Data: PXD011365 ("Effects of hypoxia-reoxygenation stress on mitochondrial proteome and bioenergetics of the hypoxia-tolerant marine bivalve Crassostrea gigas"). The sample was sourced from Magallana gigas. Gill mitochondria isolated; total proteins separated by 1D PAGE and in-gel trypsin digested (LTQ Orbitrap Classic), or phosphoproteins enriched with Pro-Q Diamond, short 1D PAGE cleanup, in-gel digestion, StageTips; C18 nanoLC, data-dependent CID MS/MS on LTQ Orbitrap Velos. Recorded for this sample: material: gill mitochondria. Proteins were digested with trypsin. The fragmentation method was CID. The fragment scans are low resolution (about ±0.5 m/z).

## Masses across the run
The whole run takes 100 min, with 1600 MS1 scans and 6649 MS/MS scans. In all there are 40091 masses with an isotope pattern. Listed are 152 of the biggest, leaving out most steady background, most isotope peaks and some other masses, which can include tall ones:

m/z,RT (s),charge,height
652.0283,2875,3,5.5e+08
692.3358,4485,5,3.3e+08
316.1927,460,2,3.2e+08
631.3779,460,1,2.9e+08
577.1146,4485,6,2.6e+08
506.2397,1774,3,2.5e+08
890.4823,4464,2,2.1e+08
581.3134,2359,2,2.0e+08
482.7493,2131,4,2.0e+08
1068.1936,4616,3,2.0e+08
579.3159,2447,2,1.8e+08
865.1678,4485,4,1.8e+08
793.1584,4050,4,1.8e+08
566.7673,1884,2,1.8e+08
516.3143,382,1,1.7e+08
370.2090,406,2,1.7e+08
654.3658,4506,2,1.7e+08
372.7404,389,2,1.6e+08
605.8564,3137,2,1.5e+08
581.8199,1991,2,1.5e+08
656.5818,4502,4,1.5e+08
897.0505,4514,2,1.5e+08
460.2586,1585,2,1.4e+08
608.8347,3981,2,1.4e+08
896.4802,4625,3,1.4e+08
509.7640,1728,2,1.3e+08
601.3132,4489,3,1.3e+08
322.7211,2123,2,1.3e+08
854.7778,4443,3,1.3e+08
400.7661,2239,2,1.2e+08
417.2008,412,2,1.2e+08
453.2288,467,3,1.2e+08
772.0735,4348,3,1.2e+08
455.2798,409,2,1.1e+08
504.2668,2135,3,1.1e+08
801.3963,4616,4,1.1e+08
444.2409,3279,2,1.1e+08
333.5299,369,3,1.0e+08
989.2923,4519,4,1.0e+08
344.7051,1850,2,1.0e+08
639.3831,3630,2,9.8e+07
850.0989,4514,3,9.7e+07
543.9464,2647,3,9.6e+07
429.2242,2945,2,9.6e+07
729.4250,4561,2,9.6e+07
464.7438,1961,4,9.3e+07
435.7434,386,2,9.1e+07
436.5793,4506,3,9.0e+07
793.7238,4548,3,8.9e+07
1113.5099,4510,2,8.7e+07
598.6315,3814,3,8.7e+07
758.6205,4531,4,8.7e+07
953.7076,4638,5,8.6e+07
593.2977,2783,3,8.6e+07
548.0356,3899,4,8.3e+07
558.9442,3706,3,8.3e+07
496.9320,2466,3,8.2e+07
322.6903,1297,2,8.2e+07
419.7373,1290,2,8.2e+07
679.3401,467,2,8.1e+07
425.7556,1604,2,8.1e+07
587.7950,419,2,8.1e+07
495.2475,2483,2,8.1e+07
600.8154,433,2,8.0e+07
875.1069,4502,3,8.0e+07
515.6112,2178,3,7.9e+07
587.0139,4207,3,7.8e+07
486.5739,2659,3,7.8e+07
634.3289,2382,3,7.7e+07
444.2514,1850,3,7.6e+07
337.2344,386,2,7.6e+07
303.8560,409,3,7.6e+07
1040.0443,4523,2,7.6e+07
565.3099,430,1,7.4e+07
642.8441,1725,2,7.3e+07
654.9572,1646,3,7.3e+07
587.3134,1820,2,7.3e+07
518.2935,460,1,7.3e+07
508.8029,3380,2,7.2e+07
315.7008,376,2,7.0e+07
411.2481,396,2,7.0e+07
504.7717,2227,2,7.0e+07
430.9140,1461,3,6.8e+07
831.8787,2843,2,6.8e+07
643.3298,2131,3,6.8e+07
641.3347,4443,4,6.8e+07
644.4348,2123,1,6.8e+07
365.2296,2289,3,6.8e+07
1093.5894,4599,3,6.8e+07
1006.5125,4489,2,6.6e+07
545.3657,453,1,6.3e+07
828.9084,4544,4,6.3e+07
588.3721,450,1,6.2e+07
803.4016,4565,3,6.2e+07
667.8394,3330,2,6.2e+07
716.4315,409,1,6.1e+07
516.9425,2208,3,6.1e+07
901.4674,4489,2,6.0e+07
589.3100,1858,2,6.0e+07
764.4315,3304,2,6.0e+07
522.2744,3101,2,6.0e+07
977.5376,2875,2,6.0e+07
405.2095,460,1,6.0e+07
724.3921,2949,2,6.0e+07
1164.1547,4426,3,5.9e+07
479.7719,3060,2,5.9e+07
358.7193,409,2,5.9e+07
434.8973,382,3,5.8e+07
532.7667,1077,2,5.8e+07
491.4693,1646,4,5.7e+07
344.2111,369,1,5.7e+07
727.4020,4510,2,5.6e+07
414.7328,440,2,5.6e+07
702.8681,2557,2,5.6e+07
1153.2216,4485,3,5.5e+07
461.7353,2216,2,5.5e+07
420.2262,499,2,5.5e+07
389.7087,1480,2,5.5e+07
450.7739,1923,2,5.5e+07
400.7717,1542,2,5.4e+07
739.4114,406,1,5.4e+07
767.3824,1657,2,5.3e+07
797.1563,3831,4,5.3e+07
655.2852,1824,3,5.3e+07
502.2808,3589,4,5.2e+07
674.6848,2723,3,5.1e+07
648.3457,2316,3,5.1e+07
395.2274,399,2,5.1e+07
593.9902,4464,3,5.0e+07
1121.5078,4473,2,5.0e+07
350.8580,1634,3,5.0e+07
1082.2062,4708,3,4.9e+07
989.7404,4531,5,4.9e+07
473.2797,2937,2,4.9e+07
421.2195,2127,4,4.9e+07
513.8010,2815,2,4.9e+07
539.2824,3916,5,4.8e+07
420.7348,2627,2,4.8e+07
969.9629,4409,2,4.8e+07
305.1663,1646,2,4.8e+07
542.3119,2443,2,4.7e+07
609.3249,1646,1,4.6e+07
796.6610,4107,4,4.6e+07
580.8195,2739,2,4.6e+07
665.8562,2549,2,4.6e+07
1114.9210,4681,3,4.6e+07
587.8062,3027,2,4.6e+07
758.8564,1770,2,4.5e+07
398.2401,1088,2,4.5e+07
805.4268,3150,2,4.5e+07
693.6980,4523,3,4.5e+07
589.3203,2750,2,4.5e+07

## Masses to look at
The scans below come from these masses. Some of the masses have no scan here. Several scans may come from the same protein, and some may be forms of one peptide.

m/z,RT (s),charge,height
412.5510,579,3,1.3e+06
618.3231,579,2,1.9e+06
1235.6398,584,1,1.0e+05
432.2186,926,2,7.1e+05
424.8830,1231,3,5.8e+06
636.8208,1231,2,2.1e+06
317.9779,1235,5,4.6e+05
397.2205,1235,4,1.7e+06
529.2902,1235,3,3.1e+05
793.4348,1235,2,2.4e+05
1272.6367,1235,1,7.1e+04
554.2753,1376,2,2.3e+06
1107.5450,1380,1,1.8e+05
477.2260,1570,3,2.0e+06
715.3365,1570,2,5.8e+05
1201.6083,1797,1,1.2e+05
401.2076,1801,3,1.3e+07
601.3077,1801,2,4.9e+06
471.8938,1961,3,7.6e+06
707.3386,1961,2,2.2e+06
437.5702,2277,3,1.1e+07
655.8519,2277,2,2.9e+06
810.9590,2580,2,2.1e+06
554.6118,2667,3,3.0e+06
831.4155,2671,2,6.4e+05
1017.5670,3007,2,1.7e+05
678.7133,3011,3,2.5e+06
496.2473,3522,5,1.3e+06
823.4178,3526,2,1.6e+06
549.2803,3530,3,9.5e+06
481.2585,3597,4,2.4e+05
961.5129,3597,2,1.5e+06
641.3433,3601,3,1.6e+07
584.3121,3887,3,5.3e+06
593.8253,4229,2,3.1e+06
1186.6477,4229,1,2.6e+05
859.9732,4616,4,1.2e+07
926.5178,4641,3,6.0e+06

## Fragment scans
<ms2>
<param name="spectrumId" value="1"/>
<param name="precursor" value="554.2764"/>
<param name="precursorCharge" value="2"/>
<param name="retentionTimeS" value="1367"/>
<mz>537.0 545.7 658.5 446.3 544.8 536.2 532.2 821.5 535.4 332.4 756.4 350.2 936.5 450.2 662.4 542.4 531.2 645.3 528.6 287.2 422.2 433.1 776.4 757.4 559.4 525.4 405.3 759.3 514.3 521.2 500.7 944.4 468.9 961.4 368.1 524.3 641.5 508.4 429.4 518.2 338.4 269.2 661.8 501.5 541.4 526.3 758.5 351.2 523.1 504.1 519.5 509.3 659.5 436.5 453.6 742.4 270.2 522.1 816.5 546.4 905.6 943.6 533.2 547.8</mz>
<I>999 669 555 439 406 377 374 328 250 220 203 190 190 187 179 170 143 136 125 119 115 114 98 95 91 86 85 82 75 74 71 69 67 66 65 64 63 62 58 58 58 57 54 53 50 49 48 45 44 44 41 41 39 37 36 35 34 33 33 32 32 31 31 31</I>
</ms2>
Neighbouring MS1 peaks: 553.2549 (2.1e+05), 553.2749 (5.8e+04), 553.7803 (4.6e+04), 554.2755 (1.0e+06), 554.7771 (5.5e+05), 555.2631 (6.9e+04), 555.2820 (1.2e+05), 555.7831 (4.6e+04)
Matched peaks:
269.2  b3-H2O
287.2  b3
332.4  y3
422.2  a4
433.1  b4-NH3
446.3  y4
450.2  b4
468.9  y8 2+
531.2  b5-H2O
541.4  y5-H2O
542.4  y5-NH3
545.7  precursor-H2O 2+
559.4  y5
645.3  b6-NH3
658.5  y6
659.5  y6 iso1
662.4  b6
759.3  b7-NH3
776.4  b7
816.5  b8-NH3
821.5  y7
936.5  y8
944.4  b9-NH3
961.4  b9
Candidate: GNDYVLNGQK
Probability: 99%
From: Medium-chain specific acyl-CoA dehydrogenase, mitochondrial (A0A8W8KTG8, Magallana gigas)

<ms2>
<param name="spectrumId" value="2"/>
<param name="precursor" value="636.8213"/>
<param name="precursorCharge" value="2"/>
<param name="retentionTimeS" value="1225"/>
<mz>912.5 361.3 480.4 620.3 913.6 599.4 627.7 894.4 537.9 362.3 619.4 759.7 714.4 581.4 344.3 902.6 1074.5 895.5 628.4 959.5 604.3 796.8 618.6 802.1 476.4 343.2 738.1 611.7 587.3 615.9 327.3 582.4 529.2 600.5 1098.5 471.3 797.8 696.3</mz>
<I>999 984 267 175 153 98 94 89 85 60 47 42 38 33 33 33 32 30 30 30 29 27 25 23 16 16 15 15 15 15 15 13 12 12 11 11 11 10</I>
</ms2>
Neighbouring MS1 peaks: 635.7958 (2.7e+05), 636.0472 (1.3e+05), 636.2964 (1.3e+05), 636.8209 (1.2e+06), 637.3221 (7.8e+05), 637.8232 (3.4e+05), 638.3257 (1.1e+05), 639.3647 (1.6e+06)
Matched peaks:
344.3  y2-NH3
361.3  y2
362.3  y2 iso1
480.4  y8 2+
537.9  y9 2+
604.3  y4
627.7  precursor-H2O 2+
894.4  b9-H2O
902.6  y7
912.5  b9
913.6  b9 iso1
959.5  y8
1074.5  y9
Candidate: VVDGPSNKDWR
Probability: 99%
From: Glyceraldehyde-3-phosphate dehydrogenase (CGI_10010974, K1Q350, Magallana gigas)

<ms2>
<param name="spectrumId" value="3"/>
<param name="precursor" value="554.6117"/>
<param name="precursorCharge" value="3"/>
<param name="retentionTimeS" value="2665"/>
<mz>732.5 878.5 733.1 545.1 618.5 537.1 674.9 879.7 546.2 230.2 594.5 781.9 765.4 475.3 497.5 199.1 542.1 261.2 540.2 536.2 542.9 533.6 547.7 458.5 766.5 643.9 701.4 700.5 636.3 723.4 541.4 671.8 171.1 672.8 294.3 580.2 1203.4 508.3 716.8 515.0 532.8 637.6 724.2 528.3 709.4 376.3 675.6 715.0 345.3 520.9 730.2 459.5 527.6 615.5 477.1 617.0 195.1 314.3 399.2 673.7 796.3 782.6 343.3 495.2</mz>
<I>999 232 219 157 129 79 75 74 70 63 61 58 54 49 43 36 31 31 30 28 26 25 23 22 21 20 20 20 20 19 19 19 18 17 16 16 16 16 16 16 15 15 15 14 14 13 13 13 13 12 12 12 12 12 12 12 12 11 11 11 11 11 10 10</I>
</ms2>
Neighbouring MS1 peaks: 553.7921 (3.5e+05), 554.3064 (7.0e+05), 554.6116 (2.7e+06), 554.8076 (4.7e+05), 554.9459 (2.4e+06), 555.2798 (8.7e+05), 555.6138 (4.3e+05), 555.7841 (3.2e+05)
Matched peaks:
199.1  b2
261.2  y2
475.3  y4
497.5  y8 2+
540.2  b5
594.5  b10 2+
618.5  y10 2+
643.9  b11 2+
674.9  y11 2+
701.4  b12 2+
732.5  y12 2+
781.9  y13 2+
Candidate: VVDLIEHM[Oxidation]YAVDNK
Probability: 99%
From: Glyceraldehyde-3-phosphate dehydrogenase (CGI_10010974, K1Q350, Magallana gigas)

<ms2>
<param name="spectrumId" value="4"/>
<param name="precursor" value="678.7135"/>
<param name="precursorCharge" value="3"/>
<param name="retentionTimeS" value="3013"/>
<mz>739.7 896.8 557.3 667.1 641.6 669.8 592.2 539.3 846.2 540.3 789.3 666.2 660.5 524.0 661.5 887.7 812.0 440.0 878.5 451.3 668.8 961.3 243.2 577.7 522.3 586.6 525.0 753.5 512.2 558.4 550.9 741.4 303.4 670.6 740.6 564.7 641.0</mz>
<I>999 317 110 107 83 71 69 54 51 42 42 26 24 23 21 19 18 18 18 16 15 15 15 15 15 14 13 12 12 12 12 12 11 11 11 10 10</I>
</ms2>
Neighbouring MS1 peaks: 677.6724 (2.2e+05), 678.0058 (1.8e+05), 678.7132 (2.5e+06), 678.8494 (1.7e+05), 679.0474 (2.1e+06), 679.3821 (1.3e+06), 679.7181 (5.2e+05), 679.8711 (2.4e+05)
Matched peaks:
539.3  b5-H2O
557.3  b5
558.4  b5 iso1
641.6  y11 2+
660.5  b12 2+
739.7  y13 2+
789.3  y14 2+
846.2  y15 2+
896.8  y16 2+
Candidate: LETNVPVPRPSEDQVLIK
Probability: 90%
From: Quinone oxidoreductase (CGI_10009498, K1RLI2, Magallana gigas)

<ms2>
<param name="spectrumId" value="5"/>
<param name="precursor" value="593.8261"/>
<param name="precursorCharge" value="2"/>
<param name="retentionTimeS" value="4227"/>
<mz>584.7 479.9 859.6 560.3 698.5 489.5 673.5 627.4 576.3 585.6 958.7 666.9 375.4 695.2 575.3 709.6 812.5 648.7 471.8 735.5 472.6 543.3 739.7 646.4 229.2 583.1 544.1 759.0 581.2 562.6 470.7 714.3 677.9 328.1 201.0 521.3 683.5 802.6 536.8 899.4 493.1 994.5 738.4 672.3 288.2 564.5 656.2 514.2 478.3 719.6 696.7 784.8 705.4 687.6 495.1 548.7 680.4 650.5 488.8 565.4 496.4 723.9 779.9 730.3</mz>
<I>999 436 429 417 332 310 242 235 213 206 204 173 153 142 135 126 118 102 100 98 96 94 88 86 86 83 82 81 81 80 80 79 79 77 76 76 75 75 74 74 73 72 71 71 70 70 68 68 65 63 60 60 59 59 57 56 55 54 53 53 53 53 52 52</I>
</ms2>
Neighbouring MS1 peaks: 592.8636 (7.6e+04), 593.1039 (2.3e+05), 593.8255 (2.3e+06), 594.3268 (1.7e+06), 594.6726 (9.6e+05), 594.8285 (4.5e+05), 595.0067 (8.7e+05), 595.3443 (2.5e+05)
Matched peaks:
229.2  b2
288.2  y2
375.4  y3
479.9  y9 2+
489.5  y4
514.2  b5
543.3  y5-NH3
560.3  y5
584.7  precursor-H2O 2+
627.4  b6
673.5  y6
680.4  b7-H2O
698.5  b7
802.6  y7
812.5  b8
859.6  y8
899.4  b9
958.7  y9
Candidate: DIVGELANSIR
Probability: 99%
From: alpha-L-fucosidase (CGI_10025772, K1QC26, Magallana gigas)

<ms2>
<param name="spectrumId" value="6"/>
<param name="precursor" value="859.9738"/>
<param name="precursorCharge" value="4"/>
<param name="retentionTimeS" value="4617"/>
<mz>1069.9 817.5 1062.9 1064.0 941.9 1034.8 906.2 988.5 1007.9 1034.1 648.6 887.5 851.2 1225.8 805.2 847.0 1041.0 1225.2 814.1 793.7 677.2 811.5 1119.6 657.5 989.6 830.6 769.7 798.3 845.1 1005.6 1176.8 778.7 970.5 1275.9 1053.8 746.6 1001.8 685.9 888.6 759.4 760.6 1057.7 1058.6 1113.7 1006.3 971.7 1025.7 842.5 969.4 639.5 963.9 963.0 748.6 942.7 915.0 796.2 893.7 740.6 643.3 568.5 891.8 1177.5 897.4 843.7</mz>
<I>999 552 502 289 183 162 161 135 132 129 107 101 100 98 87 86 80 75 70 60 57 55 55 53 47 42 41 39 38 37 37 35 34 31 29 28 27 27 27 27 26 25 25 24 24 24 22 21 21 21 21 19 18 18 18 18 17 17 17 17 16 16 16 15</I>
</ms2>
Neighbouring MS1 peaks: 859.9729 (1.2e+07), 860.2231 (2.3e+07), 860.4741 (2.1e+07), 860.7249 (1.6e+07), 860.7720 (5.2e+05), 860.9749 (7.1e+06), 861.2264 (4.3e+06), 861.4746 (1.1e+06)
Matched peaks:
759.4  b7
805.2  y14 2+ or b16-H2O 2+
814.1  b16 2+
817.5  y23 3+
842.5  y7
851.2  y24 3+
887.5  b8
888.6  b8 iso1
906.2  y16 2+ or b18-H2O 2+
941.9  y17 2+
970.5  b9-H2O
988.5  b9
989.6  b9 iso1
1005.6  y18 2+
1007.9  y28 3+
1034.1  y19 2+
1062.9  y20 2+
1069.9  y30 3+
1176.8  y22 2+
1225.2  y23 2+
1275.9  y24 2+
Candidate: VMSVDKVQTPDLGGQATTLEVIQAIIEDIKPK
Probability: 99%
From: Isocitrate dehydrogenase [NAD] subunit gamma, mitochondrial (CGI_10003475, K1QMF1, Magallana gigas)

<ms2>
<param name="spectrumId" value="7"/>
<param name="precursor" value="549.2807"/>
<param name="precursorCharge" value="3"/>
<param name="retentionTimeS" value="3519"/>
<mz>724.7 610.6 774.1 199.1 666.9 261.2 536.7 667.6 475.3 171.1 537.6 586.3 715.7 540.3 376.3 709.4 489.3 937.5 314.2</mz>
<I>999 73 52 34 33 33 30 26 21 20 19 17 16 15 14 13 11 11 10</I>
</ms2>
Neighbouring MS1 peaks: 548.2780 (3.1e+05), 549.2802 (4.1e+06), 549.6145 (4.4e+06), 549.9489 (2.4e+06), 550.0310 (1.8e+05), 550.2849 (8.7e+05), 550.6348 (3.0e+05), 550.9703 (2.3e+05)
Relative to scan 3, this peptide measures about 15.99 Da lighter. Recurring here: scan 3's b2, b5, y2 and y4. Moved by the same mass, divided by the ion's charge: that scan's y10 2+ to 610.6, y11 2+ to 666.9, y12 2+ to 724.7, y13 2+ to 774.1.
Matched peaks:
171.1  a2
199.1  b2
261.2  y2
314.2  b3
475.3  y4
540.3  b5
610.6  y10 2+
666.9  y11 2+
709.4  y6
724.7  y12 2+
774.1  y13 2+
937.5  b8
Candidate: VVDLIEHMYAVDNK
Probability: 99%
From: Glyceraldehyde-3-phosphate dehydrogenase (CGI_10010974, K1Q350, Magallana gigas)

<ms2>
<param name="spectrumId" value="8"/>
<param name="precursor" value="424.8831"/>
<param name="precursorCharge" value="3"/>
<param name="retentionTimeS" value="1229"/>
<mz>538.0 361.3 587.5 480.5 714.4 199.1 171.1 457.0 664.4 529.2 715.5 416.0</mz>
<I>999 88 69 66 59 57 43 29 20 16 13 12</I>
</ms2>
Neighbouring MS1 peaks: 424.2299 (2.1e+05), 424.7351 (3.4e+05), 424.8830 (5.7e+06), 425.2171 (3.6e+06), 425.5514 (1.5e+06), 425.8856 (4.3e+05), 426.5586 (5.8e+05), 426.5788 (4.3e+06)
The same neutral mass as scan 2, at another charge and at about the same time. The peaks in common include that scan's y2, y8 2+ and y9 2+.
Matched peaks:
171.1  a2
199.1  b2
361.3  y2
457.0  b9 2+
480.5  y8 2+
538.0  y9 2+
587.5  y10 2+
Candidate: VVDGPSNKDWR
Probability: 90%
From: Glyceraldehyde-3-phosphate dehydrogenase (CGI_10010974, K1Q350, Magallana gigas)

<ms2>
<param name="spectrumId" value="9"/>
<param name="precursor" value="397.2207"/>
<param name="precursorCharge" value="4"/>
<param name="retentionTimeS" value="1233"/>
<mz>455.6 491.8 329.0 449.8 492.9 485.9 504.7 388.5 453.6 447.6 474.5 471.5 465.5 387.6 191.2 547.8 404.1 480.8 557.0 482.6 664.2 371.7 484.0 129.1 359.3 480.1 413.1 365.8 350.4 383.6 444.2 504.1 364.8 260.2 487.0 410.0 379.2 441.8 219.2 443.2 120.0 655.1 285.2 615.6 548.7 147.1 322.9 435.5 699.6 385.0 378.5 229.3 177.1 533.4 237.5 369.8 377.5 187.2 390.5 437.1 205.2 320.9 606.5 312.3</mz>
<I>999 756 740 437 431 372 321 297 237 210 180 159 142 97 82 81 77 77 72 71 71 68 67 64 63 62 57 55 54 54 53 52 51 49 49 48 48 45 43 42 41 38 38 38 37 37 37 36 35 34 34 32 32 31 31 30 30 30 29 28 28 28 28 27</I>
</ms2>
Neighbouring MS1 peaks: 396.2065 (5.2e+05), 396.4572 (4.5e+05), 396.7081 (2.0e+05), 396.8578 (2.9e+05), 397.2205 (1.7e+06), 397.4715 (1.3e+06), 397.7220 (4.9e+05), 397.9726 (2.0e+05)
Matched peaks:
147.1  y1
229.3  b2
260.2  y2
329.0  b8 3+
359.3  y3
447.6  y11-H2O 3+ or y11-NH3 3+
453.6  y11 3+
474.5  y4
491.8  y12 3+
547.8  b9-H2O 2+
Candidate: LDKEHTYPKDVIK
Probability: 99%
From: Short-chain specific acyl-CoA dehydrogenase, mitochondrial (CGI_10025345, K1QSA2, Magallana gigas)

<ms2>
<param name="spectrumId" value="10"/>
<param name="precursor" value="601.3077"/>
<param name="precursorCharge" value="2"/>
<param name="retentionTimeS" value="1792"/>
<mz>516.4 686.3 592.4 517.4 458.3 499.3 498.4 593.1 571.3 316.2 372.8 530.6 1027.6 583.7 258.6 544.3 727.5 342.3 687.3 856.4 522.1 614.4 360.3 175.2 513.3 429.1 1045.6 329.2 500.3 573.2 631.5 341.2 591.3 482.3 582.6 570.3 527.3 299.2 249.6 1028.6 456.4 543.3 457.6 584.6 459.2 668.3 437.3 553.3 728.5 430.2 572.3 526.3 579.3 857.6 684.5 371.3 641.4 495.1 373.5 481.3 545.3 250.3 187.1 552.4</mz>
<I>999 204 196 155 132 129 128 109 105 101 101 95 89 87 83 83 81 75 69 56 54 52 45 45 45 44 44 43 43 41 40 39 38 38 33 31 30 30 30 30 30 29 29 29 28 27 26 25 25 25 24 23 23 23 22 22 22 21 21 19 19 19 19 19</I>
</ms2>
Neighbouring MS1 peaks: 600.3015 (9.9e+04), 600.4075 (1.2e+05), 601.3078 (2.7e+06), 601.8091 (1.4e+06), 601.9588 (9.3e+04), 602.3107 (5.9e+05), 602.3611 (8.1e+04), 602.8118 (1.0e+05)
Matched peaks:
175.2  y1
316.2  y5 2+
329.2  b3
371.3  y3-NH3
372.8  y6 2+
437.3  y7 2+
458.3  b4
459.2  b4 iso1
498.4  y4-H2O
499.3  y4-NH3
500.3  y4-NH3 iso1
516.4  y4
517.4  y4 iso1
530.6  y8 2+
553.3  b5-H2O
571.3  b5
572.3  b5 iso1
592.4  precursor-H2O 2+
614.4  y5-NH3
631.5  y5
668.3  b6-H2O
686.3  b6
687.3  b6 iso1
727.5  y6-NH3
728.5  y6-NH3 iso1
856.4  y7-NH3
857.6  y7-NH3 iso1
1027.6  b9
1028.6  b9 iso1
Candidate: AAWEIDQGRR
Probability: 99%
From: Medium-chain specific acyl-CoA dehydrogenase, mitochondrial (A0A8W8KTG8, Magallana gigas)

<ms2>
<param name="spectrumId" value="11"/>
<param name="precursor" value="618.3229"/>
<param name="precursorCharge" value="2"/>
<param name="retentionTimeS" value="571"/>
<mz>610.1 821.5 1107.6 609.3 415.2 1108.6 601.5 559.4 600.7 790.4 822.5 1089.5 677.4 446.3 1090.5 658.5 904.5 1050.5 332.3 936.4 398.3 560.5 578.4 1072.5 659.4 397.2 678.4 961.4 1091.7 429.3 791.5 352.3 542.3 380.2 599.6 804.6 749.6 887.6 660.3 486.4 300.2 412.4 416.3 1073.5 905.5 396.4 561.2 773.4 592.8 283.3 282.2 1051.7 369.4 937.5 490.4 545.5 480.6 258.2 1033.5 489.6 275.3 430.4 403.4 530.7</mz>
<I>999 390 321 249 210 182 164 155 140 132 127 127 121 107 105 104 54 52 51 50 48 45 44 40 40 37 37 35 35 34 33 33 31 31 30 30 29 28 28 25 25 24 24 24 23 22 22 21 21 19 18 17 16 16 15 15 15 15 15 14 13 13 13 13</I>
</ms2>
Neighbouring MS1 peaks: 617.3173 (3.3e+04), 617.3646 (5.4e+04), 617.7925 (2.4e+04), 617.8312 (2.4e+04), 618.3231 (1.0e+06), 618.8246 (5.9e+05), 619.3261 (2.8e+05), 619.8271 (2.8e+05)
Against scan 1, the neutral mass is about 128.09 Da heavier. Shared peaks include that scan's y3, y4, y5, y6, y7 and y8. Moved by the same mass: scan 1's b3 to 415.2 (b4 here), b4 to 578.4 (b5 here), b6 to 790.4 (b7 here), b7 to 904.5 (b8 here), b9 to 1089.5 (b10 here).
Matched peaks:
282.2  b3-H2O
300.2  b3
332.3  y3
397.2  b4-H2O
398.3  b4-NH3
415.2  b4
416.3  b4 iso1
429.3  y4-NH3
430.4  y4-NH3 iso1
446.3  y4
542.3  y5-NH3
559.4  y5
560.5  y5 iso1
578.4  b5
609.3  precursor-H2O 2+
658.5  y6
677.4  b6
678.4  b6 iso1
773.4  b7-NH3
790.4  b7
791.5  b7 iso1
821.5  y7
822.5  y7 iso1
887.6  b8-NH3
904.5  b8
905.5  b8 iso1
936.4  y8
937.5  y8 iso1
961.4  b9
1050.5  y9
1051.7  y9 iso1
1072.5  b10-NH3
1073.5  b10-NH3 iso1
1089.5  b10
1107.6  y10
1108.6  y10 iso1
Candidate: KGNDYVLNGQK
Probability: 99%
From: Medium-chain specific acyl-CoA dehydrogenase, mitochondrial (A0A8W8KTG8, Magallana gigas)

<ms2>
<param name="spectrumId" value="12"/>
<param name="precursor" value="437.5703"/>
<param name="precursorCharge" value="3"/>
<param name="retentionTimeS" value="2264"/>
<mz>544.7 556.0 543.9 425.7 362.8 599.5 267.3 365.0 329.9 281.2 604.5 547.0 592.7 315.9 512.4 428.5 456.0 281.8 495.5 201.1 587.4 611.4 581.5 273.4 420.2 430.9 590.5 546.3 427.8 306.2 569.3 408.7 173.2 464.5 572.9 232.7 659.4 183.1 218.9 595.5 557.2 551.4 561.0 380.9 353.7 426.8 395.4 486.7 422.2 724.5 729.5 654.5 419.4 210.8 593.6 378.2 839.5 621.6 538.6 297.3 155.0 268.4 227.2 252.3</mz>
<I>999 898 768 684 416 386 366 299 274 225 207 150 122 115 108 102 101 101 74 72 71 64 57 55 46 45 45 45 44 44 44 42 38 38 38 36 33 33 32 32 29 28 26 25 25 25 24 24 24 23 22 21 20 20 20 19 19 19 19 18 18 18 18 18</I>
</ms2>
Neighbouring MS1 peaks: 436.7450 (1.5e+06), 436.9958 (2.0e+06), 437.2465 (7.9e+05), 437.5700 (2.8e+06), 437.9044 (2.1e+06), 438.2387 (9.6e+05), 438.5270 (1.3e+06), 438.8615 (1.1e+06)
Matched peaks:
173.2  a2
183.1  b2-H2O
201.1  b2
362.8  y6 2+
365.0  y10-H2O 3+
420.2  y7 2+
456.0  y8 2+
512.4  y9 2+
547.0  y10-H2O 2+
556.0  y10 2+
587.4  b6
599.5  y11 2+
611.4  y5
724.5  y6
839.5  y7
Candidate: LSSLADLPETHK
Probability: 99%
From: Short-chain specific acyl-CoA dehydrogenase, mitochondrial (CGI_10025345, K1QSA2, Magallana gigas)

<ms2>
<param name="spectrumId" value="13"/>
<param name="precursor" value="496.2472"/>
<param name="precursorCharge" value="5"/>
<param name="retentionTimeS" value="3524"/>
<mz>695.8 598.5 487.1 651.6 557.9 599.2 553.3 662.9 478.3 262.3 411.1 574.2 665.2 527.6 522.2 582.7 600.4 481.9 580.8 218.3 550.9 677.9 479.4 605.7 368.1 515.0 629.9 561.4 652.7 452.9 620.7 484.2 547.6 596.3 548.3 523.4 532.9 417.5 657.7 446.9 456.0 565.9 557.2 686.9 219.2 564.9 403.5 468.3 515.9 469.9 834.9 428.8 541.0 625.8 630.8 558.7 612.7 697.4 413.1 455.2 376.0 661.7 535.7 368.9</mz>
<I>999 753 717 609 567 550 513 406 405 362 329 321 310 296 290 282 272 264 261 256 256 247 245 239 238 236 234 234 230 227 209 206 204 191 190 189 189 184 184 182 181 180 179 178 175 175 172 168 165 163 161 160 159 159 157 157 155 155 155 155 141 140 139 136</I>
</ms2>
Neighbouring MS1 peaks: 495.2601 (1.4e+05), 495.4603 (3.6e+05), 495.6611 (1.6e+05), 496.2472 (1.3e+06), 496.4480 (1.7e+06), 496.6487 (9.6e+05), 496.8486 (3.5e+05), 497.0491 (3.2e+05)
Matched peaks: nothing assigned
Candidate: unidentified

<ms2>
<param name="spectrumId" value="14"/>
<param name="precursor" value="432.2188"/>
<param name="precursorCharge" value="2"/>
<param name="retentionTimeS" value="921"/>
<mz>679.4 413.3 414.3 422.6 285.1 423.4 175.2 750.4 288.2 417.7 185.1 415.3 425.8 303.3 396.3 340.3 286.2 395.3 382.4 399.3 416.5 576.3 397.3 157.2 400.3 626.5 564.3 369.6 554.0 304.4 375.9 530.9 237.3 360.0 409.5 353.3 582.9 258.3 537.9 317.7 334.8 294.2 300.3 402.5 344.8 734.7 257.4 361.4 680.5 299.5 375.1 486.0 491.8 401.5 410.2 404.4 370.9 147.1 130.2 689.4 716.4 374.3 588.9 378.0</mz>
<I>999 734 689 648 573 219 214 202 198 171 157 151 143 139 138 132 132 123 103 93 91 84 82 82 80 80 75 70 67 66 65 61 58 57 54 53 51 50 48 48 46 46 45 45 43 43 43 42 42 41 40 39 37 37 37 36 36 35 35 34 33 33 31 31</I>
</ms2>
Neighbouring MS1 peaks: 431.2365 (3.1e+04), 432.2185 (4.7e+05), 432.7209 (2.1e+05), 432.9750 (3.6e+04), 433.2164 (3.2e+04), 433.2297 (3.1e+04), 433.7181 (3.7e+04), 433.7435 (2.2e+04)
Matched peaks:
157.2  a2 or y1-H2O
175.2  y1
185.1  b2
288.2  y2
300.3  b3
340.3  y5 2+
399.3  y3-H2O
564.3  y4
576.3  b5
679.4  y5
680.5  y5 iso1
689.4  b6
750.4  y6
Candidate: LADM[Oxidation]ELR
Probability: 99%
From: Short-chain specific acyl-CoA dehydrogenase, mitochondrial (CGI_10025345, K1QSA2, Magallana gigas)

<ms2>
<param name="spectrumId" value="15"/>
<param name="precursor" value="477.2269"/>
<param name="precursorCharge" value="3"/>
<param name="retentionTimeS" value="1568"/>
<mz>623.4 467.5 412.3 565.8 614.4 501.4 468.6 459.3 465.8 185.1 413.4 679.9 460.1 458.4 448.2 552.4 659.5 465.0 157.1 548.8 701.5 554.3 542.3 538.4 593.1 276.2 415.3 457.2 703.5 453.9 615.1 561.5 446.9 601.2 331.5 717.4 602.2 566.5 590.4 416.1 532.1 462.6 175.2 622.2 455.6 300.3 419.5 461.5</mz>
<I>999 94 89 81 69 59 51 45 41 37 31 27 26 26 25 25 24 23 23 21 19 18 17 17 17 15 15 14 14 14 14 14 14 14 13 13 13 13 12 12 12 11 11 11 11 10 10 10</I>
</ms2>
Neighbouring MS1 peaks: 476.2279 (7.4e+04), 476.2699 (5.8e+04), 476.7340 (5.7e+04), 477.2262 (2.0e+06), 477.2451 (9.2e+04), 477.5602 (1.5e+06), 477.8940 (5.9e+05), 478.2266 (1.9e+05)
Matched peaks:
185.1  b2
412.3  b4-NH3
413.4  b4-NH3 iso1
465.8  y7 2+
501.4  y8 2+
565.8  y9 2+
614.4  y10-H2O 2+
623.4  y10 2+
679.9  y11 2+
Candidate: ALDEATKYSM[Oxidation]ER
Probability: 99%
From: Medium-chain specific acyl-CoA dehydrogenase, mitochondrial (A0A8W8KTG8, Magallana gigas)

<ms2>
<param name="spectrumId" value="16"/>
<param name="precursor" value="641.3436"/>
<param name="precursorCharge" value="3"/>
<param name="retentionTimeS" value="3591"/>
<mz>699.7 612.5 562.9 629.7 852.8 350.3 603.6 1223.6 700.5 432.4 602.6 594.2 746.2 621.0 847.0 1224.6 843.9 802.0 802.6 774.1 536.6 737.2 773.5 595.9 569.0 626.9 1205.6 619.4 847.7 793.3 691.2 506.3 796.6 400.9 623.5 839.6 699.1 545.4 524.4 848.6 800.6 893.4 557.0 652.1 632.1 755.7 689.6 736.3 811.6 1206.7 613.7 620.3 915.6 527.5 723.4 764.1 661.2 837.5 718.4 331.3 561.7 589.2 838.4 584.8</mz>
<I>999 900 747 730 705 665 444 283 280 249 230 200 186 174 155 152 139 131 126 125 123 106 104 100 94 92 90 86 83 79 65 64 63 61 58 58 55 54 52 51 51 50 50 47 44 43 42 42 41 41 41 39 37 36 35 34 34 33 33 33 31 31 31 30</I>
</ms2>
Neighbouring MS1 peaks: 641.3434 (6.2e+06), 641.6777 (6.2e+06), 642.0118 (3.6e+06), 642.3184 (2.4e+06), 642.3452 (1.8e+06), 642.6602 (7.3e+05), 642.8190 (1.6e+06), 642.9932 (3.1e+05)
Matched peaks:
331.3  y3
350.3  y7 2+
400.9  y8 2+
432.4  y4
524.4  b5
536.6  y10 2+
569.0  y16 3+
594.2  y11 2+
602.6  y6
603.6  b11-H2O 2+
612.5  b11 2+
619.4  b6-H2O
620.3  b6-H2O iso1
661.2  b12 2+
689.6  b13 2+
699.7  y7
700.5  y7 iso1
737.2  b14-H2O 2+
746.2  b14 2+
773.5  y14 2+
796.6  b15 2+
800.6  y8
802.0  y15 2+
843.9  y16-H2O 2+
852.8  y16 2+
915.6  y9
1223.6  b11
1224.6  b11 iso1
Candidate: AFTGFIVDRDTPGITVGR
Probability: 99%
From: Medium-chain specific acyl-CoA dehydrogenase, mitochondrial (A0A8W8KTG8, Magallana gigas)

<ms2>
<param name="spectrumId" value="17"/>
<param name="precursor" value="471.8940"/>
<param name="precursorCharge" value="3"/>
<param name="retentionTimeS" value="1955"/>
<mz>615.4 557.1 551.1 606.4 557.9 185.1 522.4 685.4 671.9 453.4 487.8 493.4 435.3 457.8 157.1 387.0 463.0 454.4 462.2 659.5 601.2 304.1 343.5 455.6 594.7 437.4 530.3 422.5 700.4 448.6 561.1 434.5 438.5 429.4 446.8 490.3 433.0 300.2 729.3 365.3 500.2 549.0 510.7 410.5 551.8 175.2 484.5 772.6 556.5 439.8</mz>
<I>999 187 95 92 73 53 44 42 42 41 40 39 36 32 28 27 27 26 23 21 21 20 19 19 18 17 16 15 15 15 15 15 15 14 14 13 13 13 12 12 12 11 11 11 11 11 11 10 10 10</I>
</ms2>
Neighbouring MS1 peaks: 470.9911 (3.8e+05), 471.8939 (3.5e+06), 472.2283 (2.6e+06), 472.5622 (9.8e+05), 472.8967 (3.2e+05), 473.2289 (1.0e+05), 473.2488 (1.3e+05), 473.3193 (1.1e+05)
Compared with scan 15, the neutral mass is about 16.00 Da lighter. The peaks in common include that scan's b2. Moved by the same mass, divided by the ion's charge: scan 15's y7 2+ to 457.8, y8 2+ to 493.4, y10 2+ to 615.4, y11 2+ to 671.9.
Matched peaks:
185.1  b2
304.1  y2
435.3  y3
457.8  y7 2+
493.4  y8 2+
522.4  y4
601.2  b6
606.4  y10-H2O 2+
615.4  y10 2+
671.9  y11 2+
685.4  y5
Candidate: ALDEATKYSMER
Probability: 99%
From: Medium-chain specific acyl-CoA dehydrogenase, mitochondrial (A0A8W8KTG8, Magallana gigas)

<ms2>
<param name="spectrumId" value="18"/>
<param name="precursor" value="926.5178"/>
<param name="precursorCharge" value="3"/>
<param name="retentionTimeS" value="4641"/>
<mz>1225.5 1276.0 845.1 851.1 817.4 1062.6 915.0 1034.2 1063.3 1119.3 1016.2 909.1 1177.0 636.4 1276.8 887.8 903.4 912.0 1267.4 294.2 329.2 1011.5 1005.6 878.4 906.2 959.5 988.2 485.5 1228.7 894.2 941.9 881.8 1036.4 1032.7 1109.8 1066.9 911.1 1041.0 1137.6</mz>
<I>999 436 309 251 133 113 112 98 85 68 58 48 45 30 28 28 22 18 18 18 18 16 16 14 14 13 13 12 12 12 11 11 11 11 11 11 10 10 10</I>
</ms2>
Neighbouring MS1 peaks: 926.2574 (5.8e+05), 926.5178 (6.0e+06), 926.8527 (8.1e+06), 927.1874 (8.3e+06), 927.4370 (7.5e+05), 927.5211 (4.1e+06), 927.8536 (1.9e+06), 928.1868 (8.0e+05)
Compared with scan 6, this peptide measures about 659.33 Da lighter. Recurring here: that scan's y19 2+, y20 2+, y22 2+, y23 2+, y23 3+, y24 2+ and y24 3+.
Matched peaks:
636.4  b6-H2O
817.4  y23 3+
845.1  y24-H2O 3+
851.1  y24 3+
1016.2  b20-H2O 2+
1034.2  y19 2+
1062.6  y20 2+
1119.3  y21 2+
1177.0  y22 2+
1225.5  y23 2+
1276.0  y24 2+
Candidate: VQTPDLGGQATTLEVIQAIIEDIKPK
Probability: 90%
From: Isocitrate dehydrogenase [NAD] subunit gamma, mitochondrial (CGI_10003475, K1QMF1, Magallana gigas)

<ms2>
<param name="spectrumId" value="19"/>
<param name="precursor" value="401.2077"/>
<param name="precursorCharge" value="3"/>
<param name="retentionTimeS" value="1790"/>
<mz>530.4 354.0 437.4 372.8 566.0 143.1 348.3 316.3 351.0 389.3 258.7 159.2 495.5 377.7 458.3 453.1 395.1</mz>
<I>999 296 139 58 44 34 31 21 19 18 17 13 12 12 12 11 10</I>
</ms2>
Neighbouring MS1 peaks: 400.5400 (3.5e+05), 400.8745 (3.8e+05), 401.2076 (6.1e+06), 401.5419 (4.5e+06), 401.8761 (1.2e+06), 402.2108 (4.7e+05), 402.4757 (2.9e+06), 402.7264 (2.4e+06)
The same neutral mass as scan 10, at another charge and at about the same time. The peaks in common include scan 10's y5 2+, y6 2+, y7 2+ and y8 2+.
Matched peaks:
143.1  b2
316.3  y5 2+
354.0  y8 3+
372.8  y6 2+
437.4  y7 2+
530.4  y8 2+
566.0  y9 2+
Candidate: AAWEIDQGRR
Probability: 99%
From: Medium-chain specific acyl-CoA dehydrogenase, mitochondrial (A0A8W8KTG8, Magallana gigas)

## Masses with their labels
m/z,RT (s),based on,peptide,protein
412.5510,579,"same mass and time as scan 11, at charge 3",KGNDYVLNGQK,"Medium-chain specific acyl-CoA dehydrogenase, mitochondrial (A0A8W8KTG8)"
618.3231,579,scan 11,KGNDYVLNGQK,"Medium-chain specific acyl-CoA dehydrogenase, mitochondrial (A0A8W8KTG8)"
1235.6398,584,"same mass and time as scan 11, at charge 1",KGNDYVLNGQK,"Medium-chain specific acyl-CoA dehydrogenase, mitochondrial (A0A8W8KTG8)"
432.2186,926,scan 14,LADM[Oxidation]ELR,"Short-chain specific acyl-CoA dehydrogenase, mitochondrial (K1QSA2)"
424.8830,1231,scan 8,VVDGPSNKDWR,Glyceraldehyde-3-phosphate dehydrogenase (K1Q350)
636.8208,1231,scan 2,VVDGPSNKDWR,Glyceraldehyde-3-phosphate dehydrogenase (K1Q350)
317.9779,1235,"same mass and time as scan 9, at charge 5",LDKEHTYPKDVIK,"Short-chain specific acyl-CoA dehydrogenase, mitochondrial (K1QSA2)"
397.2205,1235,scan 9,LDKEHTYPKDVIK,"Short-chain specific acyl-CoA dehydrogenase, mitochondrial (K1QSA2)"
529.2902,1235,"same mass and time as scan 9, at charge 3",LDKEHTYPKDVIK,"Short-chain specific acyl-CoA dehydrogenase, mitochondrial (K1QSA2)"
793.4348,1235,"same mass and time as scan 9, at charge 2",LDKEHTYPKDVIK,"Short-chain specific acyl-CoA dehydrogenase, mitochondrial (K1QSA2)"
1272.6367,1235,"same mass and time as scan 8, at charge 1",VVDGPSNKDWR,Glyceraldehyde-3-phosphate dehydrogenase (K1Q350)
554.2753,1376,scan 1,GNDYVLNGQK,"Medium-chain specific acyl-CoA dehydrogenase, mitochondrial (A0A8W8KTG8)"
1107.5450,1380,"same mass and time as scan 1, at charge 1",GNDYVLNGQK,"Medium-chain specific acyl-CoA dehydrogenase, mitochondrial (A0A8W8KTG8)"
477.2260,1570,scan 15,ALDEATKYSM[Oxidation]ER,"Medium-chain specific acyl-CoA dehydrogenase, mitochondrial (A0A8W8KTG8)"
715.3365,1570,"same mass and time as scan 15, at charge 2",ALDEATKYSM[Oxidation]ER,"Medium-chain specific acyl-CoA dehydrogenase, mitochondrial (A0A8W8KTG8)"
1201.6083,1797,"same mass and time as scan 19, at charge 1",AAWEIDQGRR,"Medium-chain specific acyl-CoA dehydrogenase, mitochondrial (A0A8W8KTG8)"
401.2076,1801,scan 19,AAWEIDQGRR,"Medium-chain specific acyl-CoA dehydrogenase, mitochondrial (A0A8W8KTG8)"
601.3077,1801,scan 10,AAWEIDQGRR,"Medium-chain specific acyl-CoA dehydrogenase, mitochondrial (A0A8W8KTG8)"
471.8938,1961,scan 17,ALDEATKYSMER,"Medium-chain specific acyl-CoA dehydrogenase, mitochondrial (A0A8W8KTG8)"
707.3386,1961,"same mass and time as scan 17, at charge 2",ALDEATKYSMER,"Medium-chain specific acyl-CoA dehydrogenase, mitochondrial (A0A8W8KTG8)"
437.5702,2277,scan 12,LSSLADLPETHK,"Short-chain specific acyl-CoA dehydrogenase, mitochondrial (K1QSA2)"
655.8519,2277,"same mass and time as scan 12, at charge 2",LSSLADLPETHK,"Short-chain specific acyl-CoA dehydrogenase, mitochondrial (K1QSA2)"
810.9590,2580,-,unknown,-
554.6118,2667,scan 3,VVDLIEHM[Oxidation]YAVDNK,Glyceraldehyde-3-phosphate dehydrogenase (K1Q350)
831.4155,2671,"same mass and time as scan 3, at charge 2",VVDLIEHM[Oxidation]YAVDNK,Glyceraldehyde-3-phosphate dehydrogenase (K1Q350)
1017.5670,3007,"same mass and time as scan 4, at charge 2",LETNVPVPRPSEDQVLIK,Quinone oxidoreductase (K1RLI2)
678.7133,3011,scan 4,LETNVPVPRPSEDQVLIK,Quinone oxidoreductase (K1RLI2)
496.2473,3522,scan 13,unknown,-
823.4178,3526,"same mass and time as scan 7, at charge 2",VVDLIEHMYAVDNK,Glyceraldehyde-3-phosphate dehydrogenase (K1Q350)
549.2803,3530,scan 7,VVDLIEHMYAVDNK,Glyceraldehyde-3-phosphate dehydrogenase (K1Q350)
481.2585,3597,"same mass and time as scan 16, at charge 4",AFTGFIVDRDTPGITVGR,"Medium-chain specific acyl-CoA dehydrogenase, mitochondrial (A0A8W8KTG8)"
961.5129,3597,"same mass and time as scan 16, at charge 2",AFTGFIVDRDTPGITVGR,"Medium-chain specific acyl-CoA dehydrogenase, mitochondrial (A0A8W8KTG8)"
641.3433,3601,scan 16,AFTGFIVDRDTPGITVGR,"Medium-chain specific acyl-CoA dehydrogenase, mitochondrial (A0A8W8KTG8)"
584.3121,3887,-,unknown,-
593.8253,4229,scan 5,DIVGELANSIR,alpha-L-fucosidase (K1QC26)
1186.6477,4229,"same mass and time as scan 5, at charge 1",DIVGELANSIR,alpha-L-fucosidase (K1QC26)
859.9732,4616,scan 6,VMSVDKVQTPDLGGQATTLEVIQAIIEDIKPK,"Isocitrate dehydrogenase [NAD] subunit gamma, mitochondrial (K1QMF1)"
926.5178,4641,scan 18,VQTPDLGGQATTLEVIQAIIEDIKPK,"Isocitrate dehydrogenase [NAD] subunit gamma, mitochondrial (K1QMF1)"

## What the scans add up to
- Scans 1, 10, 11, 15, 16, 17 and 19: 5 peptides of Medium-chain specific acyl-CoA dehydrogenase, mitochondrial (A0A8W8KTG8, Magallana gigas). These scans cover residues 175-185, 214-231, 291-302 and 336-345 of its 417 residues.
- Scans 2, 3, 7 and 8: 2 peptides of Glyceraldehyde-3-phosphate dehydrogenase (CGI_10010974, K1Q350, Magallana gigas). These scans cover residues 185-195 and 322-335 of its 335 residues.
- Scans 6 and 18: 2 peptides of Isocitrate dehydrogenase [NAD] subunit gamma, mitochondrial (CGI_10003475, K1QMF1, Magallana gigas). These scans cover residues 318-349 of its 664 residues.
- Scans 9, 12 and 14: 3 peptides of Short-chain specific acyl-CoA dehydrogenase, mitochondrial (CGI_10025345, K1QSA2, Magallana gigas). These scans cover residues 46-57, 78-90 and 340-346 of its 439 residues.